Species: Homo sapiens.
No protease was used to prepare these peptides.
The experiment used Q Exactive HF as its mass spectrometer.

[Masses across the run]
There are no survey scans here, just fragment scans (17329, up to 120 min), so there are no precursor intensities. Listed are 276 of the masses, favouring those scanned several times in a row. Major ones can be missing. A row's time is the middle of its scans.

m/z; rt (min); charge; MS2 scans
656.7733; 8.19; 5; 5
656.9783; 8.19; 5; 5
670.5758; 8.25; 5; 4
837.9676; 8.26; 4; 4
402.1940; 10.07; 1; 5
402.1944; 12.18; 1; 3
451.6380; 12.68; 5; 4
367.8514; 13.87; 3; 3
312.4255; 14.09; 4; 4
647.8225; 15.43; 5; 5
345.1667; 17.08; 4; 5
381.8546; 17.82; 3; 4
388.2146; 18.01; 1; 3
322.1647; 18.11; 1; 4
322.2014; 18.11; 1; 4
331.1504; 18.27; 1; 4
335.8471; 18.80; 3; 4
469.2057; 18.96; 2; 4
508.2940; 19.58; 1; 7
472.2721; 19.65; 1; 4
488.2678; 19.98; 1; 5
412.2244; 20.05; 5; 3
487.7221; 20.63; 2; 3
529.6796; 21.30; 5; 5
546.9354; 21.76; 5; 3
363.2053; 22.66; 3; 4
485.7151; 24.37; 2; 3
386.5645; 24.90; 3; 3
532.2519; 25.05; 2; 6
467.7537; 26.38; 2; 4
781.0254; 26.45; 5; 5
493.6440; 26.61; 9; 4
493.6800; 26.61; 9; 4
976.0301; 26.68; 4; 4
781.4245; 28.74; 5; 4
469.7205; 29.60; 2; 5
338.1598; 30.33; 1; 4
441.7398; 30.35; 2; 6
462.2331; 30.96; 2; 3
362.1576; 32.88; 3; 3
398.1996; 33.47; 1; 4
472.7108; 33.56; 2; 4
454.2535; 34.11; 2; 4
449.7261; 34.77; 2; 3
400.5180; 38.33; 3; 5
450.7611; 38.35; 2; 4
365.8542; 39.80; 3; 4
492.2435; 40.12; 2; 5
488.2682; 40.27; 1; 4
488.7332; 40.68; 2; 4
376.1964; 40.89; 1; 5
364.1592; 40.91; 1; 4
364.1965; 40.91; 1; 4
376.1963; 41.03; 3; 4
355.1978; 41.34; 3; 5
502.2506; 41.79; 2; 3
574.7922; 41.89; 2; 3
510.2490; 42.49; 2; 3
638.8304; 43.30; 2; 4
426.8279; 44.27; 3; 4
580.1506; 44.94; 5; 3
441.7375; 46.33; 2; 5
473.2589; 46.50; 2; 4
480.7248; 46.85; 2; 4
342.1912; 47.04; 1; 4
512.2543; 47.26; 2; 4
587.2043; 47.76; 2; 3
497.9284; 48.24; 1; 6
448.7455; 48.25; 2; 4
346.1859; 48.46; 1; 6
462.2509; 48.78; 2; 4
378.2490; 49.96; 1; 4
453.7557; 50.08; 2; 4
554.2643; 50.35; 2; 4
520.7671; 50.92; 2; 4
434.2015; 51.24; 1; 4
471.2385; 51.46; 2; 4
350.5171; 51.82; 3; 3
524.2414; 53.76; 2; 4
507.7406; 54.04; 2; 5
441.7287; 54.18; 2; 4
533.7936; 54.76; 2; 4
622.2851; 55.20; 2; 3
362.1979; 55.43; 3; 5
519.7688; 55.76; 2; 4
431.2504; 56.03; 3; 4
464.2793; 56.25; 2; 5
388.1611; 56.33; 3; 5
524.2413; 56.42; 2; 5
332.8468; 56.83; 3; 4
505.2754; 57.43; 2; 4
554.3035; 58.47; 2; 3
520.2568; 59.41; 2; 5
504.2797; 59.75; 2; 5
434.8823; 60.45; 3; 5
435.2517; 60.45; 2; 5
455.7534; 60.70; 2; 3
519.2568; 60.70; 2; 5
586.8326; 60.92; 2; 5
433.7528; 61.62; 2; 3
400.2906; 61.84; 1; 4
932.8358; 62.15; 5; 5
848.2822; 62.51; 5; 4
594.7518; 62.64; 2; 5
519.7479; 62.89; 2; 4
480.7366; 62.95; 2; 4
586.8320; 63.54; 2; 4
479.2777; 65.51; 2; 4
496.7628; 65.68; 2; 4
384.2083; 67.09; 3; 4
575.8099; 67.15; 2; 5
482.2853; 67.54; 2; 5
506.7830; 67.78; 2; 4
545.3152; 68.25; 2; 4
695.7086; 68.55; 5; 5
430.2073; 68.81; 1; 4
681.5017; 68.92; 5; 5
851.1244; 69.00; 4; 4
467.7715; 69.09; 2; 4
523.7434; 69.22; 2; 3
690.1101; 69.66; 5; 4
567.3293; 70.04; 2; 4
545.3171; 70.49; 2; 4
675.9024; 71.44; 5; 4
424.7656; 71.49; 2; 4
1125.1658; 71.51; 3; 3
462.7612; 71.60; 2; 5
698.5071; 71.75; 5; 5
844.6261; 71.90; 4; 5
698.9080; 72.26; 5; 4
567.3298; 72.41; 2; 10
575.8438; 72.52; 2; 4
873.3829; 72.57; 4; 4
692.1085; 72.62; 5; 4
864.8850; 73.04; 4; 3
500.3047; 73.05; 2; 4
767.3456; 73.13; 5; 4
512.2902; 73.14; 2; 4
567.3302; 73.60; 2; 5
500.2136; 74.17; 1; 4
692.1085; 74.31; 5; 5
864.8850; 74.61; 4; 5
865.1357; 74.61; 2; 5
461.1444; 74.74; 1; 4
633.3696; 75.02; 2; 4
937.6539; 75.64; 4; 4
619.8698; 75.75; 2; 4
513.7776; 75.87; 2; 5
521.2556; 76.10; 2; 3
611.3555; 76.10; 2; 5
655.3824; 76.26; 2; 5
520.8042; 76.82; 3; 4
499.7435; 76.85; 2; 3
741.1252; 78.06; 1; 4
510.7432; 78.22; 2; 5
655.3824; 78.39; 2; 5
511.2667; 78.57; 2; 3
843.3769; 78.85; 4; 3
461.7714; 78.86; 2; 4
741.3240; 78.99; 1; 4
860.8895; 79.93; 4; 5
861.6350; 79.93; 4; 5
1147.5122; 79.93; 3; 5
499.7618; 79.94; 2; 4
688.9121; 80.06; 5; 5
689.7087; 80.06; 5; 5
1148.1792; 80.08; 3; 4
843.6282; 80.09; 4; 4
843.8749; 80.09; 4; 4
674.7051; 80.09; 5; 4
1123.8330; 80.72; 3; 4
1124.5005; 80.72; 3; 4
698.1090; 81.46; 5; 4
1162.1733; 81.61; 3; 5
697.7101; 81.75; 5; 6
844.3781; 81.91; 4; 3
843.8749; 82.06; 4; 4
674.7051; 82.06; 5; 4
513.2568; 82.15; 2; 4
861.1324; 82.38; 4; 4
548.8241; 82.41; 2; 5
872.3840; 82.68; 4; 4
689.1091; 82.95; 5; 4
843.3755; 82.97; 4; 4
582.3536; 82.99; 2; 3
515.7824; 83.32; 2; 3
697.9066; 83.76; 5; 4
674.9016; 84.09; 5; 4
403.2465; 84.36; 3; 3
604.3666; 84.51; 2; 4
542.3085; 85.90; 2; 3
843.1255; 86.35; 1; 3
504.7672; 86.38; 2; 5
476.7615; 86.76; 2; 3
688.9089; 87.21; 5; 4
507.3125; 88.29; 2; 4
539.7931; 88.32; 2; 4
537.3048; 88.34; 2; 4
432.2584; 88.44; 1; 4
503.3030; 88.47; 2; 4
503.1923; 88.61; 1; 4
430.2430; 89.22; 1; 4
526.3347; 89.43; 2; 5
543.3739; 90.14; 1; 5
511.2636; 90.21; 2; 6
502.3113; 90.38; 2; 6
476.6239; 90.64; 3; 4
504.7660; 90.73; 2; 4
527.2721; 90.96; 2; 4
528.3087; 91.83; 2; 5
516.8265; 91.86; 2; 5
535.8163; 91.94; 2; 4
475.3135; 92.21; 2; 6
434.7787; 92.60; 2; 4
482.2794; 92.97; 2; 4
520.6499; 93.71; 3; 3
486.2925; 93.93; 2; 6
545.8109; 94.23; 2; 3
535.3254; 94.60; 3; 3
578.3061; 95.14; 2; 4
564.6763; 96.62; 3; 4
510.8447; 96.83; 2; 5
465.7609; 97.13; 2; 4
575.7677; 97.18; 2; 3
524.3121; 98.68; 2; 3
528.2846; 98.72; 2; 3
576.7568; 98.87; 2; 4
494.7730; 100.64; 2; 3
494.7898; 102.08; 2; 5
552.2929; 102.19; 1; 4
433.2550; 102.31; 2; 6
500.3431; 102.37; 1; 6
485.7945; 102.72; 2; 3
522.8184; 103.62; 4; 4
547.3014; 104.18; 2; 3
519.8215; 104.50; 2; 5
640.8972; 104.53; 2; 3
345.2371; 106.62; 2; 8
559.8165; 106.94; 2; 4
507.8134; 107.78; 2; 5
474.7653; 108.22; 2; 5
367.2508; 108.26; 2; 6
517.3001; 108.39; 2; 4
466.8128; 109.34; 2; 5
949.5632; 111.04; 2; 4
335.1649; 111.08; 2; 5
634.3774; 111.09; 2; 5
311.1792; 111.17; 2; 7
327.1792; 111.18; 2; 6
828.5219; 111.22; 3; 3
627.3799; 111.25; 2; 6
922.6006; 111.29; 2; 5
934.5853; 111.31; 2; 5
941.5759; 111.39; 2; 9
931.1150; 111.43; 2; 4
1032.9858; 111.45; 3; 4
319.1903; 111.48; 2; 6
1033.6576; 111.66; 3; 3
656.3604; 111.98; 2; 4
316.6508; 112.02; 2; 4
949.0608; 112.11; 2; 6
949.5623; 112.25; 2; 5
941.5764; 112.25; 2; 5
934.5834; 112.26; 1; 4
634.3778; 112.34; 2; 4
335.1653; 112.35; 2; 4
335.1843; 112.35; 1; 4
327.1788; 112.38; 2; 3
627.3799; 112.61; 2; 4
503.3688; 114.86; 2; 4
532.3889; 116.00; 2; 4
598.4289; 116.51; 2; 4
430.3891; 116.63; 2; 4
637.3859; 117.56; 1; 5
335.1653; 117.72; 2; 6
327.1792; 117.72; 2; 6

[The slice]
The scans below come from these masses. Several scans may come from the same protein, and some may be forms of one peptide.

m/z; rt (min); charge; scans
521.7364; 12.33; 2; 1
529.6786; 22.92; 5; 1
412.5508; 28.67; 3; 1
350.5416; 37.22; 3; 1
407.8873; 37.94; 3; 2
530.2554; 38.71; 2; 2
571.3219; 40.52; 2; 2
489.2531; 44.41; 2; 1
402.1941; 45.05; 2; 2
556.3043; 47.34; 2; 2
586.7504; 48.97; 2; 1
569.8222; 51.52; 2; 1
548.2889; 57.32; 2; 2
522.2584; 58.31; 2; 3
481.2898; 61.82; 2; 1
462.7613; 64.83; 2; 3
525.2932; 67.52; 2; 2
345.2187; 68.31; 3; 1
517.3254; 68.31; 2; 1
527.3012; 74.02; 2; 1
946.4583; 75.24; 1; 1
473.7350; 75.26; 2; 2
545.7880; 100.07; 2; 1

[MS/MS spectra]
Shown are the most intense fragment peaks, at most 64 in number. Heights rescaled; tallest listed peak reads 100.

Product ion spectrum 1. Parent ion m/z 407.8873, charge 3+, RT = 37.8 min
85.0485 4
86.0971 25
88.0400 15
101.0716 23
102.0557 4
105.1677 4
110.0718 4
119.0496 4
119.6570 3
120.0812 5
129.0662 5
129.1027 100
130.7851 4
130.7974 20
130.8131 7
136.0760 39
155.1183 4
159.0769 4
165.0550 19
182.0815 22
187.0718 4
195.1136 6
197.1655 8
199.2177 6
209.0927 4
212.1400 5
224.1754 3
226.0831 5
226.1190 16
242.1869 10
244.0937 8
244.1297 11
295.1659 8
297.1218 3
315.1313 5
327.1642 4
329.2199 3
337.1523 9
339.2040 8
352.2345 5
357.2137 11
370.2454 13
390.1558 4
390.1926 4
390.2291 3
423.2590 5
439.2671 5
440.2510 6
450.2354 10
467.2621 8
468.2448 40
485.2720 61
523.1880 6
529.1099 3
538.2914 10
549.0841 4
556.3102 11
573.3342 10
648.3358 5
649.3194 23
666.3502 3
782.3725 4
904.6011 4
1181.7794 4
What each peak is:
182.0815 y1 +Y
295.1659 y2 +L
423.2590 y3 +K
538.2914 y4 +D
666.3502 y5 +Q
242.1869 b2 +KI
370.2454 b3 +Q
485.2720 b4 +D
556.3102 b5 +A
648.3358 y5-H2O
649.3194 y5-NH3
224.1754 b2-H2O
352.2345 b3-H2O
467.2621 b4-H2O
468.2448 b4-NH3
782.3725 b7-NH3
159.0769 int DA-CO
187.0718 int DA
244.0937 int QD
244.1297 int DK
315.1313 int QDA
357.2137 int DKL
86.0971 immonium L/I
88.0400 immonium D
101.0716 immonium Q
136.0760 immonium Y
Best candidate: KIQDAQDKLY - 0.99
From: Perilipin-2 (PLIN2, Q99541)

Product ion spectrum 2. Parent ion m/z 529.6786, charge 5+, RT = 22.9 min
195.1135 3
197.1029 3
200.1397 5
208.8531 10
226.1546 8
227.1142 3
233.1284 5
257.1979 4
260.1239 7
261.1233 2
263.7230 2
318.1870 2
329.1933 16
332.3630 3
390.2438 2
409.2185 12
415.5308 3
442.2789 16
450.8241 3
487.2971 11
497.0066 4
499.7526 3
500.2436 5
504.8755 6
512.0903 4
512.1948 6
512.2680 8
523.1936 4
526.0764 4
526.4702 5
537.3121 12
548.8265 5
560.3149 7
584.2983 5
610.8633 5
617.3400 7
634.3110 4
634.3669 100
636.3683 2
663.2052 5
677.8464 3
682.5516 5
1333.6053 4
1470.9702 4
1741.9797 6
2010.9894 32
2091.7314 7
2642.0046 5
What each peak is: none
Best candidate: no peptide assigned

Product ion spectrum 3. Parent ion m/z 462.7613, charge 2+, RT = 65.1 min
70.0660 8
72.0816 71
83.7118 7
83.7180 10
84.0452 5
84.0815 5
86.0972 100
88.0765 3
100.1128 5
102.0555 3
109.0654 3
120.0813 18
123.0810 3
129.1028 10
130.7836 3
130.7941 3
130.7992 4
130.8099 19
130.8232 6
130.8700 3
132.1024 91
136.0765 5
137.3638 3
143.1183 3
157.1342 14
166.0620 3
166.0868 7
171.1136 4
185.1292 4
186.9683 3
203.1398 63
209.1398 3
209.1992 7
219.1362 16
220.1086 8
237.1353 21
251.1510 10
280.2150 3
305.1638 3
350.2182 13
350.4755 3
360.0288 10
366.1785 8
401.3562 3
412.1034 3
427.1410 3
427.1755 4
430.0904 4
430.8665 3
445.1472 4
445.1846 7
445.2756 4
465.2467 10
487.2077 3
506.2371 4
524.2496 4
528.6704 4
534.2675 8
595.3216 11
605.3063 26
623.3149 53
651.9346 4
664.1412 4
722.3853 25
What each peak is:
132.1024 y1 +L
203.1398 y2 +A
237.1353 b2 +VH
350.2182 b3 +L
465.2467 b4 +D
623.3149 b6 +SA
722.3853 b7 +V
185.1292 y2-H2O
534.2675 b5-H2O
605.3063 b6-H2O
209.1398 a2
595.3216 a6
143.1183 int AV-CO
171.1136 int AV
251.1510 int HL
366.1785 int HLD
72.0816 immonium V
86.0972 immonium L/I
Best candidate: VHLDSAVAL - 0.99
From: CLK4-associating serine/arginine rich protein (CLASRP, Q8N2M8)

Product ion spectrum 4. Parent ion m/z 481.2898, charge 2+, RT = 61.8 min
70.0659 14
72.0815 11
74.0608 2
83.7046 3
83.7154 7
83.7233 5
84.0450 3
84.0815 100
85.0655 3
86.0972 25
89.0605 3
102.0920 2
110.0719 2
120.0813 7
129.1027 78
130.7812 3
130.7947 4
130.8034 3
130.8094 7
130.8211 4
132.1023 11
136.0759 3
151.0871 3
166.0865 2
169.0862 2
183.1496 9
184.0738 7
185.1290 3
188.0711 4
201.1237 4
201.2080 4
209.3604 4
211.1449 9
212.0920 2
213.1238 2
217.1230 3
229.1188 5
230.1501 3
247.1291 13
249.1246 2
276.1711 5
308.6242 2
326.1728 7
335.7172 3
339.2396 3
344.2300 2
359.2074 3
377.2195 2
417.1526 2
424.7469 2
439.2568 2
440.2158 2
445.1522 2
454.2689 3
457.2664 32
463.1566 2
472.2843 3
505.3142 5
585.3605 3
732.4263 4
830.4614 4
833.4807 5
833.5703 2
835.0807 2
What each peak is:
132.1023 y1 +L
247.1291 y2 +D
457.2664 y4 +PI
585.3605 y5 +K
732.4263 y6 +F
833.4807 y7 +T
230.1501 b2 +KT
377.2195 b3 +F
505.3142 b4 +K
229.1188 y2-H2O
439.2568 y4-H2O
213.1238 b2-NH3
359.2074 b3-H2O
472.2843 precursor-H2O 2+
326.1728 int PID
339.2396 int KPI
454.2689 int KPID
70.0659 immonium P
74.0608 immonium T
84.0815 immonium K-NH3
86.0972 immonium L/I
120.0813 immonium F
Best candidate: KTFKPIDL - 0.99
From: Mapk-regulated corepressor-interacting protein 1 (MCRIP1, C9JLW8)

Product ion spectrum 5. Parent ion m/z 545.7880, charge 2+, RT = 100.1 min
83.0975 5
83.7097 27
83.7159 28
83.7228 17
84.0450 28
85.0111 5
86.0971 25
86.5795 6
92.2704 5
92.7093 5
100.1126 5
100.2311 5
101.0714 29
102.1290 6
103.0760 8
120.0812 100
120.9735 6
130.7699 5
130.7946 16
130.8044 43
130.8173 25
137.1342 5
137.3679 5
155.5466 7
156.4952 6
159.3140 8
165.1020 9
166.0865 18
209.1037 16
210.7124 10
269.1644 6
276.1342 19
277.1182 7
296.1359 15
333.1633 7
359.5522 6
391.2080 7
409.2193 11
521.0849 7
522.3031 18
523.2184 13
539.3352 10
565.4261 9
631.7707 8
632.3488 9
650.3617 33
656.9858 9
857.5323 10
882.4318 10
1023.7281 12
What each peak is:
166.0865 y1 +F
209.1037 b2 +AH
296.1359 b3 +S
409.2193 b4 +I
522.3031 b5 +L
650.3617 b6 +Q
276.1342 y2-H2O
277.1182 y2-NH3
391.2080 b4-H2O
632.3488 b6-H2O
84.0450 immonium Q-NH3
86.0971 immonium L/I
101.0714 immonium Q
120.0812 immonium F
Best candidate: AHSILQFQF - 0.99
From: Leucine-rich repeat flightless-interacting protein 1 (LRRFIP1, Q32MZ4)

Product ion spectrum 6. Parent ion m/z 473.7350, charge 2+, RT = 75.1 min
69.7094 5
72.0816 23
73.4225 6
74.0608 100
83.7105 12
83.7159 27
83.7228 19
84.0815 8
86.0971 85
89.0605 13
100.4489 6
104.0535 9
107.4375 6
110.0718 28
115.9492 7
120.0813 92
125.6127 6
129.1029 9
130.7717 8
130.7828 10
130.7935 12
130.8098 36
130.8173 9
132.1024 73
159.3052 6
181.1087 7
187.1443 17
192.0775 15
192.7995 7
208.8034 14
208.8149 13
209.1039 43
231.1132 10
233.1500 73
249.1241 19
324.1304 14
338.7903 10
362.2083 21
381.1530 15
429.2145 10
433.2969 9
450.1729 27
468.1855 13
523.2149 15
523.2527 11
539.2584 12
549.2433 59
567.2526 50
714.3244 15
What each peak is:
132.1024 y1 +L
233.1500 y2 +T
209.1039 b2 +AH
324.1304 b3 +D
381.1530 b4 +G
468.1855 b5 +S
567.2526 b6 +V
714.3244 b7 +F
362.2083 y3-H2O
429.2145 y8-H2O 2+
450.1729 b5-H2O
549.2433 b6-H2O
181.1087 a2
539.2584 a6
231.1132 int FT-H2O
249.1241 int FT
72.0816 immonium V
74.0608 immonium T
86.0971 immonium L/I
110.0718 immonium H
120.0813 immonium F
Best candidate: AHDGSVFTL - 0.99
From: Echinoderm microtubule-associated protein-like 4 (EML4, Q9HC35)

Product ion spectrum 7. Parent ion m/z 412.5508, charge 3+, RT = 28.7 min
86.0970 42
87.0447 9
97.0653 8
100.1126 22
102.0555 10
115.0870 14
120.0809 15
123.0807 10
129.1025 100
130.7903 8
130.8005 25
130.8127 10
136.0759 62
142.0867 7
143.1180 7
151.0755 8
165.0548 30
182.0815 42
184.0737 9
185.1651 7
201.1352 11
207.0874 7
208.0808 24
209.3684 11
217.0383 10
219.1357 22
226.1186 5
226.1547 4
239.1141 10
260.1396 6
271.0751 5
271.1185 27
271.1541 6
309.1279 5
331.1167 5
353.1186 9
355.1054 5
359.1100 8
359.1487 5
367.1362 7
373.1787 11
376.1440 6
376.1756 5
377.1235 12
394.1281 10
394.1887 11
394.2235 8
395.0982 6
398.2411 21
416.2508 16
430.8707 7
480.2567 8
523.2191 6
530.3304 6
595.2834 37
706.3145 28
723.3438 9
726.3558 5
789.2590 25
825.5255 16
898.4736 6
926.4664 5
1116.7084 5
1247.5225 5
What each peak is:
182.0815 y1 +Y
480.2567 y4 +RAA
595.2834 y5 +D
723.3438 y6 +Q
416.2508 b4
706.3145 y6-NH3
398.2411 b4-H2O
86.0970 immonium L/I
136.0759 immonium Y
Best candidate: KSLSPQDRAAY - 0.99
From: Nucleolar transcription factor 1 (UBTF, P17480)

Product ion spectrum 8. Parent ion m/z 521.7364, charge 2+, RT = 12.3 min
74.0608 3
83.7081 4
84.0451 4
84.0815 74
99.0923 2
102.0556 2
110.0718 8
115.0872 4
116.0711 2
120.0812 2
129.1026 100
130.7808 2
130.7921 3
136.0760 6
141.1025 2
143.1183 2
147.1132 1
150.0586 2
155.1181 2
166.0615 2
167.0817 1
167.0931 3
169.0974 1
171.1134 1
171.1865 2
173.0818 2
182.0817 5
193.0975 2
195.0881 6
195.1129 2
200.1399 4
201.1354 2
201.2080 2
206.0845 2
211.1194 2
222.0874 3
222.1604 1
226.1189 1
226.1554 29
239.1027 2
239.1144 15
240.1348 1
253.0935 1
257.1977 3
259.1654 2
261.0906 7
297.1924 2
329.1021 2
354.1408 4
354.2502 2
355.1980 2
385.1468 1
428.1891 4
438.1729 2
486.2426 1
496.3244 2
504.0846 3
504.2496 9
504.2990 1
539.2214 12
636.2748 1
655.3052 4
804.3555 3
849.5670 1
What each peak is:
150.0586 y1 +M
504.2496 y4 +PKE
804.3555 y7 +DGQ
239.1144 b2 +TH
354.1408 b3 +D
206.0845 b4 2+ +G
539.2214 b5 +Q
636.2748 b6 +P
261.0906 y2-H2O
486.2426 y4-H2O
74.0608 a1
211.1194 a2
84.0451 immonium E-H2O
84.0815 immonium K-NH3
102.0556 immonium E
110.0718 immonium H
Best candidate: THDGQPKEM - 0.99
From: HMG box transcription factor BBX (BBX, Q8WY36)

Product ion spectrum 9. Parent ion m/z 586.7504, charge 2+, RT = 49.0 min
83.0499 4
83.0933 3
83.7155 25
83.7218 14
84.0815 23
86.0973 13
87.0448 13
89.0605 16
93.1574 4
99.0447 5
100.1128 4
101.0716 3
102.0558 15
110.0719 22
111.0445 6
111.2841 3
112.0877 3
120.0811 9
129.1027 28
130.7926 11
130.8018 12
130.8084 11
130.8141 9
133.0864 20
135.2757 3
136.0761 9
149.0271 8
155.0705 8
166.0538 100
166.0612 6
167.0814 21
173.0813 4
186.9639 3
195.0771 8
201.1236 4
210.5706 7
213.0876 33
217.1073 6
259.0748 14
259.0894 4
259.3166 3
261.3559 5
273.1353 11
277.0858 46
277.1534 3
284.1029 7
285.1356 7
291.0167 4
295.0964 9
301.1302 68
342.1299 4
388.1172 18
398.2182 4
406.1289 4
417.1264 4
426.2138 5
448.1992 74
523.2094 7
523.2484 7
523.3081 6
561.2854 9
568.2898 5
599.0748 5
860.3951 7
What each peak is:
166.0538 y1 +M(ox)
295.0964 y2 +E
301.1302 b2 +YH
448.1992 b3 +F
561.2854 b4 +I
277.0858 y2-H2O
406.1289 y3-H2O
860.3951 b7-H2O
273.1353 a2
201.1236 int IS
285.1356 int HF
398.2182 int HFI
86.0973 immonium L/I
102.0558 immonium E
110.0719 immonium H
120.0811 immonium F
136.0761 immonium Y
Best candidate: YHFISTEEM(ox) - 0.99
From: 55 kDa erythrocyte membrane protein (MPP1, Q00013)

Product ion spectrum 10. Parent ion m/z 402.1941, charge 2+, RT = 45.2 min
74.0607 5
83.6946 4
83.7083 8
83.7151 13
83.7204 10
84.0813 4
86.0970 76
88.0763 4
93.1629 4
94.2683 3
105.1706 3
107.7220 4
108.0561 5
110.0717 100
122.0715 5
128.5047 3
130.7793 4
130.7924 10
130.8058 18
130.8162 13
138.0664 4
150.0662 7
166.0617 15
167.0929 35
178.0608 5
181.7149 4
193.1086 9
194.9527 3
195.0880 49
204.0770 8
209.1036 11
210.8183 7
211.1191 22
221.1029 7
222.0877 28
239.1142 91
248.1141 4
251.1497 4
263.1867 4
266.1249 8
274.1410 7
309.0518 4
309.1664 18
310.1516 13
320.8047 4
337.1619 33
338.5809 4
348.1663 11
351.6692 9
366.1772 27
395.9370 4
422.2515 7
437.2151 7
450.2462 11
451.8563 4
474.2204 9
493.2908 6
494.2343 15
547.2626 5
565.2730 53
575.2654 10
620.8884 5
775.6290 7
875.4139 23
What each peak is:
565.2730 y6
239.1142 b2 +HT
310.1516 b3 +A
494.2343 b5 +SP
547.2626 y6-H2O
221.1029 b2-H2O
211.1191 a2
74.0607 immonium T
110.0717 immonium H
Best candidate: HTASPHPG - 0.65
From: Ankyrin repeat and SAM domain-containing protein 1A (ANKS1A, Q92625), if the peptide is right

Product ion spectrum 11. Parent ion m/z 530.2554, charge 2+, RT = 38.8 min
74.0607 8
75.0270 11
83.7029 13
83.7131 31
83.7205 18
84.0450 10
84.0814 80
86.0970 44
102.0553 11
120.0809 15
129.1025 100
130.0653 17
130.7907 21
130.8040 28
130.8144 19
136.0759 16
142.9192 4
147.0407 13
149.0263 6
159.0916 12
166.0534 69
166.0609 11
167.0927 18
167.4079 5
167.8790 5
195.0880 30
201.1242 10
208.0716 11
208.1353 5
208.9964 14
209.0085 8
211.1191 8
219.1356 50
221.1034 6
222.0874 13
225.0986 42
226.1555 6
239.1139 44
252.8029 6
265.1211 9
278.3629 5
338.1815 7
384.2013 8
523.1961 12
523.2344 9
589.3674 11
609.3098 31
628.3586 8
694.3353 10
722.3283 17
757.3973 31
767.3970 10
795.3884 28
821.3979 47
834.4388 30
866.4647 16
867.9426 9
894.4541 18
What each peak is:
166.0534 y1 +M(ox)
265.1211 y2 +V
722.3283 y5 +RDW
821.3979 y6 +V
239.1139 b2 +TH
338.1815 b3 +V
609.3098 b5 +RD
795.3884 b6 +W
894.4541 b7 +V
102.0553 y1-CH4SO
201.1242 y2-CH4SO
757.3973 y6-CH4SO
221.1034 b2-H2O
74.0607 a1
211.1191 a2
767.3970 a6
866.4647 a7
159.0916 immonium W
Best candidate: THVRDWVM(ox) - 0.99
From: Protein C-ets-1 (ETS1, P14921)

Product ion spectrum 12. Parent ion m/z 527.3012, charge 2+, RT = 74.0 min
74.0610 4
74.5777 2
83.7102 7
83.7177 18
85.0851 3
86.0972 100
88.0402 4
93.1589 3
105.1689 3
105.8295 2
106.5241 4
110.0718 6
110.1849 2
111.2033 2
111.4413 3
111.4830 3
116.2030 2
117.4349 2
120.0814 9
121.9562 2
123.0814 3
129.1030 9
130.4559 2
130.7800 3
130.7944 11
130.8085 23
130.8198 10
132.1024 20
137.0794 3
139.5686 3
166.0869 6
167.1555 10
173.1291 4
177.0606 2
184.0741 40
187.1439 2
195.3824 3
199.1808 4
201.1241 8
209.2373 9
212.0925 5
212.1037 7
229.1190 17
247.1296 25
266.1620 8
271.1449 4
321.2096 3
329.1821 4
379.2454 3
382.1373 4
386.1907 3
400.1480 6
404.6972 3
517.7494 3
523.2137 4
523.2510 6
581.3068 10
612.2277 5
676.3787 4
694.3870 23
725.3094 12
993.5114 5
What each peak is:
132.1024 y1 +L
247.1296 y2 +D
266.1620 b2 +KH
581.3068 b5 +SEV
694.3870 b6 +L
229.1190 y2-H2O
676.3787 b6-H2O
86.0972 immonium L/I
88.0402 immonium D
110.0718 immonium H
Best candidate: KHSEVLIDL - 0.98
From: WD and tetratricopeptide repeats protein 1 (WDTC1, Q8N5D0)

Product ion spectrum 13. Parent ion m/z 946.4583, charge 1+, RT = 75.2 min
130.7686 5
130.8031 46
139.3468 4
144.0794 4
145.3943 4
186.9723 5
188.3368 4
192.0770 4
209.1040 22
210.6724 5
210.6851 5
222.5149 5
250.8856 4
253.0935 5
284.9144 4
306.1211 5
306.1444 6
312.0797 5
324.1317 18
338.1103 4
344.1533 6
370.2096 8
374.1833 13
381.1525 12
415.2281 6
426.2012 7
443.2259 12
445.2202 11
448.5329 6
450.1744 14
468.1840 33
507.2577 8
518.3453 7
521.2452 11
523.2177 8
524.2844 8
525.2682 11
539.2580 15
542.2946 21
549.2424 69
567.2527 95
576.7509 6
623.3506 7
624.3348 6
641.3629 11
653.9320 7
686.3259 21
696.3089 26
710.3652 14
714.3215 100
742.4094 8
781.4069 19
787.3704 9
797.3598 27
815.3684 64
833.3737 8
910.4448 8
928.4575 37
Same neutral mass as scan 6, in a different charge state and at about the same time. The peaks in common include scan 6's b2, b3, b4, b5, b6 and b7.
What each peak is:
209.1040 b2 +AH
324.1317 b3 +D
381.1525 b4 +G
468.1840 b5 +S
567.2527 b6 +V
714.3215 b7 +F
815.3684 b8 +T
450.1744 b5-H2O
549.2424 b6-H2O
696.3089 b7-H2O
797.3598 b8-H2O
539.2580 a6
686.3259 a7
787.3704 a8
928.4575 precursor-H2O
253.0935 int HD
Best candidate: AHDGSVFTL - 0.90
From: Echinoderm microtubule-associated protein-like 4 (EML4, Q9HC35)

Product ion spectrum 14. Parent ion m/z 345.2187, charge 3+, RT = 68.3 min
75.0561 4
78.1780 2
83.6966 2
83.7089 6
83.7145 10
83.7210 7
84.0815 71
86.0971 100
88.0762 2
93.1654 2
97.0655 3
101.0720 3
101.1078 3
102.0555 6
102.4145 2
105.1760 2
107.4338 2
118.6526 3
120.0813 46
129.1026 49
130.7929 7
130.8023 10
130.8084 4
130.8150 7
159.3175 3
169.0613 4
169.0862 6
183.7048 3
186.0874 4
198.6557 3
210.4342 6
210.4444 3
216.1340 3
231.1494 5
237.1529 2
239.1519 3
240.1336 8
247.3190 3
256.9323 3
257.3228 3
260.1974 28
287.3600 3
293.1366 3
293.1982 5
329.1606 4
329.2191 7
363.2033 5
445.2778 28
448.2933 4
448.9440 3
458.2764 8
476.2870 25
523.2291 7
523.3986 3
What each peak is:
260.1974 y2 +KL
445.2778 y4 +GQ
216.1340 b2 +KS
329.2191 b3 +L
476.2870 b4 +F
458.2764 b4-H2O
101.1078 a1
448.2933 a4
186.0874 int GQ
84.0815 immonium K-NH3
86.0971 immonium L/I
101.0720 immonium Q
120.0813 immonium F
Best candidate: KSLFLGQKL - 0.98
From: Core histone macro-H2A.1 (MACROH2A1, O75367)

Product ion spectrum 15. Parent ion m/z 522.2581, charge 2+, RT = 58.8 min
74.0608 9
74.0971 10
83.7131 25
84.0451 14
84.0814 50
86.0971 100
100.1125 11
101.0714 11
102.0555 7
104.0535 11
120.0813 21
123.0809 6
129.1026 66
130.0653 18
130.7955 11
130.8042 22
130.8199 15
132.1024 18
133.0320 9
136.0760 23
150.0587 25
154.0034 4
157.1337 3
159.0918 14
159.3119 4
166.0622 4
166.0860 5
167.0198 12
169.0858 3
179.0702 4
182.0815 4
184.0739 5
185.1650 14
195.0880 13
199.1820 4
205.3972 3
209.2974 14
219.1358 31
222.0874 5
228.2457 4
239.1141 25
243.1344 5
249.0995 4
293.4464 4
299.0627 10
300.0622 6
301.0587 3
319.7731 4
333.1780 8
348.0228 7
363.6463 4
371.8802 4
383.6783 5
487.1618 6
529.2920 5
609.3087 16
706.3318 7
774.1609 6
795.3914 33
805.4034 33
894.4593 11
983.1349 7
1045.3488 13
Compared with scan 11, this peptide measures about 15.99 Da lighter. Recurring here: that scan's b2, b5, b6 and b7. Shifted by that mass: scan 11's y1 to 150.0587, y5 to 706.3318, y6 to 805.4034.
What each peak is:
150.0587 y1 +M
706.3318 y5
805.4034 y6 +V
239.1141 b2 +TH
609.3087 b5 +VRD
795.3914 b6 +W
894.4593 b7 +V
74.0608 a1
104.0535 immonium M
159.0918 immonium W
Best candidate: THVRDWVM - 0.99
From: Protein C-ets-1 (ETS1, P14921)

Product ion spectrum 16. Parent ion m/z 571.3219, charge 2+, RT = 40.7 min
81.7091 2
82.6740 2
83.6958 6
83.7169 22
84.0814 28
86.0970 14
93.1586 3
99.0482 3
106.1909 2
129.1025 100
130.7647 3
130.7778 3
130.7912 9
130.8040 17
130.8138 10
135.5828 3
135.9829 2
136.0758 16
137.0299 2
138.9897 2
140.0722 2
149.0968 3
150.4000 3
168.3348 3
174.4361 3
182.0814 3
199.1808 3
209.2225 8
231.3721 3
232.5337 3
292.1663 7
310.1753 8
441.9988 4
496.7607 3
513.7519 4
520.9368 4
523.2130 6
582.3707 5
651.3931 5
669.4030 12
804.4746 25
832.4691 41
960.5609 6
What each peak is: none
Best candidate: not identified

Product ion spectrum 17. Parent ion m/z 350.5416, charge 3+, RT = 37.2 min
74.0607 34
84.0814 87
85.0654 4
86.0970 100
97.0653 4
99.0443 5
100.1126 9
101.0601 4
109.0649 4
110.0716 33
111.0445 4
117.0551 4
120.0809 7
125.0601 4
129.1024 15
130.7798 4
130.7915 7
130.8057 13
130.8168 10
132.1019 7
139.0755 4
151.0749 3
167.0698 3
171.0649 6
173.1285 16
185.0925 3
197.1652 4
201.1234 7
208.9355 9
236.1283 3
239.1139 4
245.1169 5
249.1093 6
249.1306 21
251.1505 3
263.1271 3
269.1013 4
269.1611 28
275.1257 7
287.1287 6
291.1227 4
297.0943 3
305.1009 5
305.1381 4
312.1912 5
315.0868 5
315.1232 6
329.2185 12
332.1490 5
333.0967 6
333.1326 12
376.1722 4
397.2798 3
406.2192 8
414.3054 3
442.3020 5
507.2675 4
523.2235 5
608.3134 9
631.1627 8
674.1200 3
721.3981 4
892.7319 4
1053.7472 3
What each peak is:
132.1019 y1 +L
269.1611 y2 +H
406.2192 y3 +H
507.2675 y4 +T
608.3134 y5 +T
721.3981 y6 +I
329.2185 b3 +KSL
442.3020 b4 +I
251.1505 y2-H2O
312.1912 b3-NH3
414.3054 a4
376.1722 int THH
74.0607 immonium T
84.0814 immonium K-NH3
86.0970 immonium L/I
110.0716 immonium H
Best candidate: KSLITTHHL - 0.99
From: Phosphatidylinositol-binding clathrin assembly protein (PICALM, Q13492)

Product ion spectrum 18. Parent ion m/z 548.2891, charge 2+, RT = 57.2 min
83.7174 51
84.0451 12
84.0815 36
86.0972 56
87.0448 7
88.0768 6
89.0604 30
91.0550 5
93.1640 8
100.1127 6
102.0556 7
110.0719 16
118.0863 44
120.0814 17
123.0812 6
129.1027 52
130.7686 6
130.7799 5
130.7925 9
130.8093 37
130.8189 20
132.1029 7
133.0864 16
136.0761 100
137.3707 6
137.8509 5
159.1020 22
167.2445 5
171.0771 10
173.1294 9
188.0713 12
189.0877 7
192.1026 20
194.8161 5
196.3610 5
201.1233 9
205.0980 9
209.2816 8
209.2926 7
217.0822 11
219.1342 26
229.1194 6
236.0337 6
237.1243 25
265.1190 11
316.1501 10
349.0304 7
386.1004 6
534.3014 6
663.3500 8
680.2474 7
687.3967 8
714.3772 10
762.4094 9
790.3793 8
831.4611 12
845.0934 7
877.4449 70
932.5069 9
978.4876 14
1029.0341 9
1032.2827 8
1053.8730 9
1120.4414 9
What each peak is:
118.0863 y1 +V
219.1342 y2 +T
831.4611 y7
932.5069 y8 +T
265.1190 b2 +YT
534.3014 b4 +LR
663.3500 b5 +E
762.4094 b6 +V
877.4449 b7 +D
978.4876 b8 +T
201.1233 y2-H2O
316.1501 y3-H2O
237.1243 a2
189.0877 int DT-CO
217.0822 int DT
229.1194 int EV
84.0451 immonium E-H2O
86.0972 immonium L/I
102.0556 immonium E
136.0761 immonium Y
Best candidate: YTLREVDTV - 0.99
From: Oxidized purine nucleoside triphosphate hydrolase (NUDT1, P36639)

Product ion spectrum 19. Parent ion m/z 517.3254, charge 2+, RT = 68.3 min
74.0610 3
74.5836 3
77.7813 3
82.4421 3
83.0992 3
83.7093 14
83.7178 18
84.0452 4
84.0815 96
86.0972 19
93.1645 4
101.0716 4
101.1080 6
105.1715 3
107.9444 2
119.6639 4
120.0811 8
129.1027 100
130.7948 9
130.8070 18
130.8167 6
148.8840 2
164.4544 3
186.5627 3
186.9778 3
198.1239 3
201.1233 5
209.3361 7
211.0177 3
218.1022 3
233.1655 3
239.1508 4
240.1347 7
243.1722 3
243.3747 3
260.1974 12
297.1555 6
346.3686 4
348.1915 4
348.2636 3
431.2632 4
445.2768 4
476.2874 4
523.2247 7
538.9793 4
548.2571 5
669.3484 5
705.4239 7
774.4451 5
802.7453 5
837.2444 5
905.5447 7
The same neutral mass as scan 14, in a different charge state and at about the same time. Shared peaks include that scan's b4, y2 and y4.
What each peak is:
260.1974 y2 +KL
445.2768 y4 +GQ
705.4239 y6 +FL
905.5447 y8 +SL
476.2874 b4
774.4451 b7 +LGQ
243.1722 y2-NH3
198.1239 b2-H2O
101.1080 a1
84.0452 immonium Q-NH3
84.0815 immonium K-NH3
86.0972 immonium L/I
101.0716 immonium Q
120.0811 immonium F
Best candidate: KSLFLGQKL - 0.99
From: Core histone macro-H2A.1 (MACROH2A1, O75367)

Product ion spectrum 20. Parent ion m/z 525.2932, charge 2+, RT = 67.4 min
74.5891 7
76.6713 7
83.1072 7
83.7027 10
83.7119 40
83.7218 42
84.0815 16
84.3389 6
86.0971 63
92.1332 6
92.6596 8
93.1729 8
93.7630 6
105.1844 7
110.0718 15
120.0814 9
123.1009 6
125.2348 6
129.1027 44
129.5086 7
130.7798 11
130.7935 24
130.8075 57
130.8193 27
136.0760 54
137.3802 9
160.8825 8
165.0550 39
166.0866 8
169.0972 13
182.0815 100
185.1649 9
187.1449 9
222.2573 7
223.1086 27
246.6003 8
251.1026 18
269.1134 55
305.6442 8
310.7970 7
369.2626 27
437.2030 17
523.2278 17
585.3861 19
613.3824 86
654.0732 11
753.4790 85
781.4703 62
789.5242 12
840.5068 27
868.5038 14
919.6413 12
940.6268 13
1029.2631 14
What each peak is:
182.0815 y1 +Y
269.1134 y2 +S
437.2030 y4 +PA
369.2626 b3 +VLR
613.3824 b5 +PF
781.4703 b7 +PA
868.5038 b8 +S
251.1026 y2-H2O
185.1649 a2
585.3861 a5
753.4790 a7
840.5068 a8
169.0972 int PA
86.0971 immonium L/I
120.0814 immonium F
136.0760 immonium Y
Best candidate: VLRPFPASY - 0.99
From: Protein mono-ADP-ribosyltransferase PARP16 (PARP16, Q8N5Y8)

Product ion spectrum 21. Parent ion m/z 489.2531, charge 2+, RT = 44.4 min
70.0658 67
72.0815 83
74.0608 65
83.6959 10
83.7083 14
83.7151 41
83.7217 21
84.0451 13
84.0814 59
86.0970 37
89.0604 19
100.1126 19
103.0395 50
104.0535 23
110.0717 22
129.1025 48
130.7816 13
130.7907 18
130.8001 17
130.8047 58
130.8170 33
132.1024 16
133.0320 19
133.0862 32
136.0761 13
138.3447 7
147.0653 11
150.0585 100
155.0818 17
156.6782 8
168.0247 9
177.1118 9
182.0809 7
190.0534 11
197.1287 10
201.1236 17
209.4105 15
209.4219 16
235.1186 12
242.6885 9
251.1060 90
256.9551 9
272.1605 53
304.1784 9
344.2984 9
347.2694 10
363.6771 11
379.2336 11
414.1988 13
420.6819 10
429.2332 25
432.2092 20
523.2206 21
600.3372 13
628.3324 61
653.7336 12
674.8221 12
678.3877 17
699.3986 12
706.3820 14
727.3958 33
What each peak is:
150.0585 y1 +M
251.1060 y2 +T
432.2092 b4
628.3324 b6 +PV
727.3958 b7 +V
414.1988 b4-H2O
600.3372 a6
70.0658 immonium P
72.0815 immonium V
74.0608 immonium T
84.0451 immonium E-H2O
84.0814 immonium K-NH3
104.0535 immonium M
Best candidate: KSSEPVVTM - 0.99
From: Protein SON (SON, P18583)

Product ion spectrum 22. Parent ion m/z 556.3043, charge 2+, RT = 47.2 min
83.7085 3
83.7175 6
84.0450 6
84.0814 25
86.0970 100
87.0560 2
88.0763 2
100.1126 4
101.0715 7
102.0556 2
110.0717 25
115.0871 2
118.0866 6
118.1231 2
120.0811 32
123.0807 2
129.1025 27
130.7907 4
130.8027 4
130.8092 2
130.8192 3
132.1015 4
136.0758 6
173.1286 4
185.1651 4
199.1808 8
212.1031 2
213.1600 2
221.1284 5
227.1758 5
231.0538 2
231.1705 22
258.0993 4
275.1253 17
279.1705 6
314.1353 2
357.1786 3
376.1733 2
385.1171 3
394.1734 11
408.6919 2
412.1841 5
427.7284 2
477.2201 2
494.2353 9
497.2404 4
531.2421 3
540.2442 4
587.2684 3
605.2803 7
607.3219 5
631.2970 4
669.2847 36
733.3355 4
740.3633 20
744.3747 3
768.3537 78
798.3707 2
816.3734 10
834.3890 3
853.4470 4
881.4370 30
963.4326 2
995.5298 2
What each peak is:
118.0866 y1 +V
231.1705 y2 +L
275.1253 b2 +HH
412.1841 b3 +H
540.2442 b4 +Q
669.2847 b5 +E
768.3537 b6 +V
881.4370 b7 +I
213.1600 y2-H2O
394.1734 b3-H2O
740.3633 a6
853.4470 a7
199.1808 int IL-CO
227.1758 int IL
357.1786 int QEV
494.2353 int HQEV
84.0450 immonium E-H2O
86.0970 immonium L/I
101.0715 immonium Q
102.0556 immonium E
110.0717 immonium H
Best candidate: HHHQEVILV - 0.99
From: Transcriptional repressor protein YY1 (YY1, P25490)

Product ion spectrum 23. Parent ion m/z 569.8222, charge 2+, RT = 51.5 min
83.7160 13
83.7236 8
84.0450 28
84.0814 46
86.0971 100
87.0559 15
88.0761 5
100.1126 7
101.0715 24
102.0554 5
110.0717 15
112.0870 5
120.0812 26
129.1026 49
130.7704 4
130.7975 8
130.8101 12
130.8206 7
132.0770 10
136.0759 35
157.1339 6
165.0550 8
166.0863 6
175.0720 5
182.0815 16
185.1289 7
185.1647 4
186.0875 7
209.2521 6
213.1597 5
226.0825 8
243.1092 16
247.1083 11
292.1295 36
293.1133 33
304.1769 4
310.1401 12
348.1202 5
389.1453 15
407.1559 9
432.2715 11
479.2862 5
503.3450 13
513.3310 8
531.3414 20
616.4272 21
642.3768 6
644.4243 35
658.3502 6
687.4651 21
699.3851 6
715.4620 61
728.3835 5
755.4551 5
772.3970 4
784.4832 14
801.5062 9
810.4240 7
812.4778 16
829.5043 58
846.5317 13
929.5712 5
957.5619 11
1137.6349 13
What each peak is:
182.0815 y1 +Y
310.1401 y2 +Q
304.1769 b2 +RF
432.2715 b3 +K
531.3414 b4 +V
644.4243 b5 +L
715.4620 b6 +A
829.5043 b7 +N
957.5619 b8 +Q
479.2862 b8 2+
292.1295 y2-H2O
293.1133 y2-NH3
407.1559 y3-NH3
513.3310 b4-H2O
812.4778 b7-NH3
503.3450 a4
616.4272 a5
687.4651 a6
801.5062 a7
929.5712 a8
157.1339 int LA-CO
185.1289 int LA
185.1647 int VL-CO
186.0875 int AN
213.1597 int VL
243.1092 int NQ
84.0450 immonium Q-NH3
84.0814 immonium K-NH3
86.0971 immonium L/I
87.0559 immonium N
101.0715 immonium Q
112.0870 immonium R-NH3
120.0812 immonium F
136.0759 immonium Y
Best candidate: RFKVLANQY - 0.99
From: Adenylosuccinate synthetase isozyme 2 (ADSS2, P30520)

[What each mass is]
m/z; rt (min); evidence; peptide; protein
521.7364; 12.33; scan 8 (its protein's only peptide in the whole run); THDGQPKEM; BBX (rests on one peptide)
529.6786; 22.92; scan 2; no label; -
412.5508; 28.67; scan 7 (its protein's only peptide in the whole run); KSLSPQDRAAY; UBTF (rests on one peptide)
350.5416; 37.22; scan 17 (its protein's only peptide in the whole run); KSLITTHHL; PICALM (rests on one peptide)
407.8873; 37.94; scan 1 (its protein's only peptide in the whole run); KIQDAQDKLY; PLIN2 (rests on one peptide)
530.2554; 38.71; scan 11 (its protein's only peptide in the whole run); THVRDWVM(ox); ETS1 (rests on one peptide)
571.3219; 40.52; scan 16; no label; -
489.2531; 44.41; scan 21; KSSEPVVTM; SON
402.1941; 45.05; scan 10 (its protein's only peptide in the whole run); HTASPHPG (uncertain); ANKS1A, if the peptide is right (rests on one peptide)
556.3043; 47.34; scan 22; HHHQEVILV; YY1
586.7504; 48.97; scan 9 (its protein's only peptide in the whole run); YHFISTEEM(ox); MPP1 (rests on one peptide)
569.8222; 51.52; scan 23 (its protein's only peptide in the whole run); RFKVLANQY; ADSS2 (rests on one peptide)
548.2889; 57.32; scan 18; YTLREVDTV; NUDT1
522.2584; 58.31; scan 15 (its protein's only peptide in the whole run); THVRDWVM; ETS1 (rests on one peptide)
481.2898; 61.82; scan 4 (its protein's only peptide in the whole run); KTFKPIDL; MCRIP1 (rests on one peptide)
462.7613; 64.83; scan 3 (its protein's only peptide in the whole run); VHLDSAVAL; CLASRP (rests on one peptide)
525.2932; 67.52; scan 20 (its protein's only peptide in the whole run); VLRPFPASY; PARP16 (rests on one peptide)
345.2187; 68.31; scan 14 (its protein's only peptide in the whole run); KSLFLGQKL; MACROH2A1 (rests on one peptide)
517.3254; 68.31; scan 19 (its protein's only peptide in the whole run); KSLFLGQKL; MACROH2A1 (rests on one peptide)
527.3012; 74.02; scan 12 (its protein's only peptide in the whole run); KHSEVLIDL; WDTC1 (rests on one peptide)
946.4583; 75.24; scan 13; AHDGSVFTL; EML4
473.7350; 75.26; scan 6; AHDGSVFTL; EML4
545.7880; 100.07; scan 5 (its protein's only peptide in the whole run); AHSILQFQF; LRRFIP1 (rests on one peptide)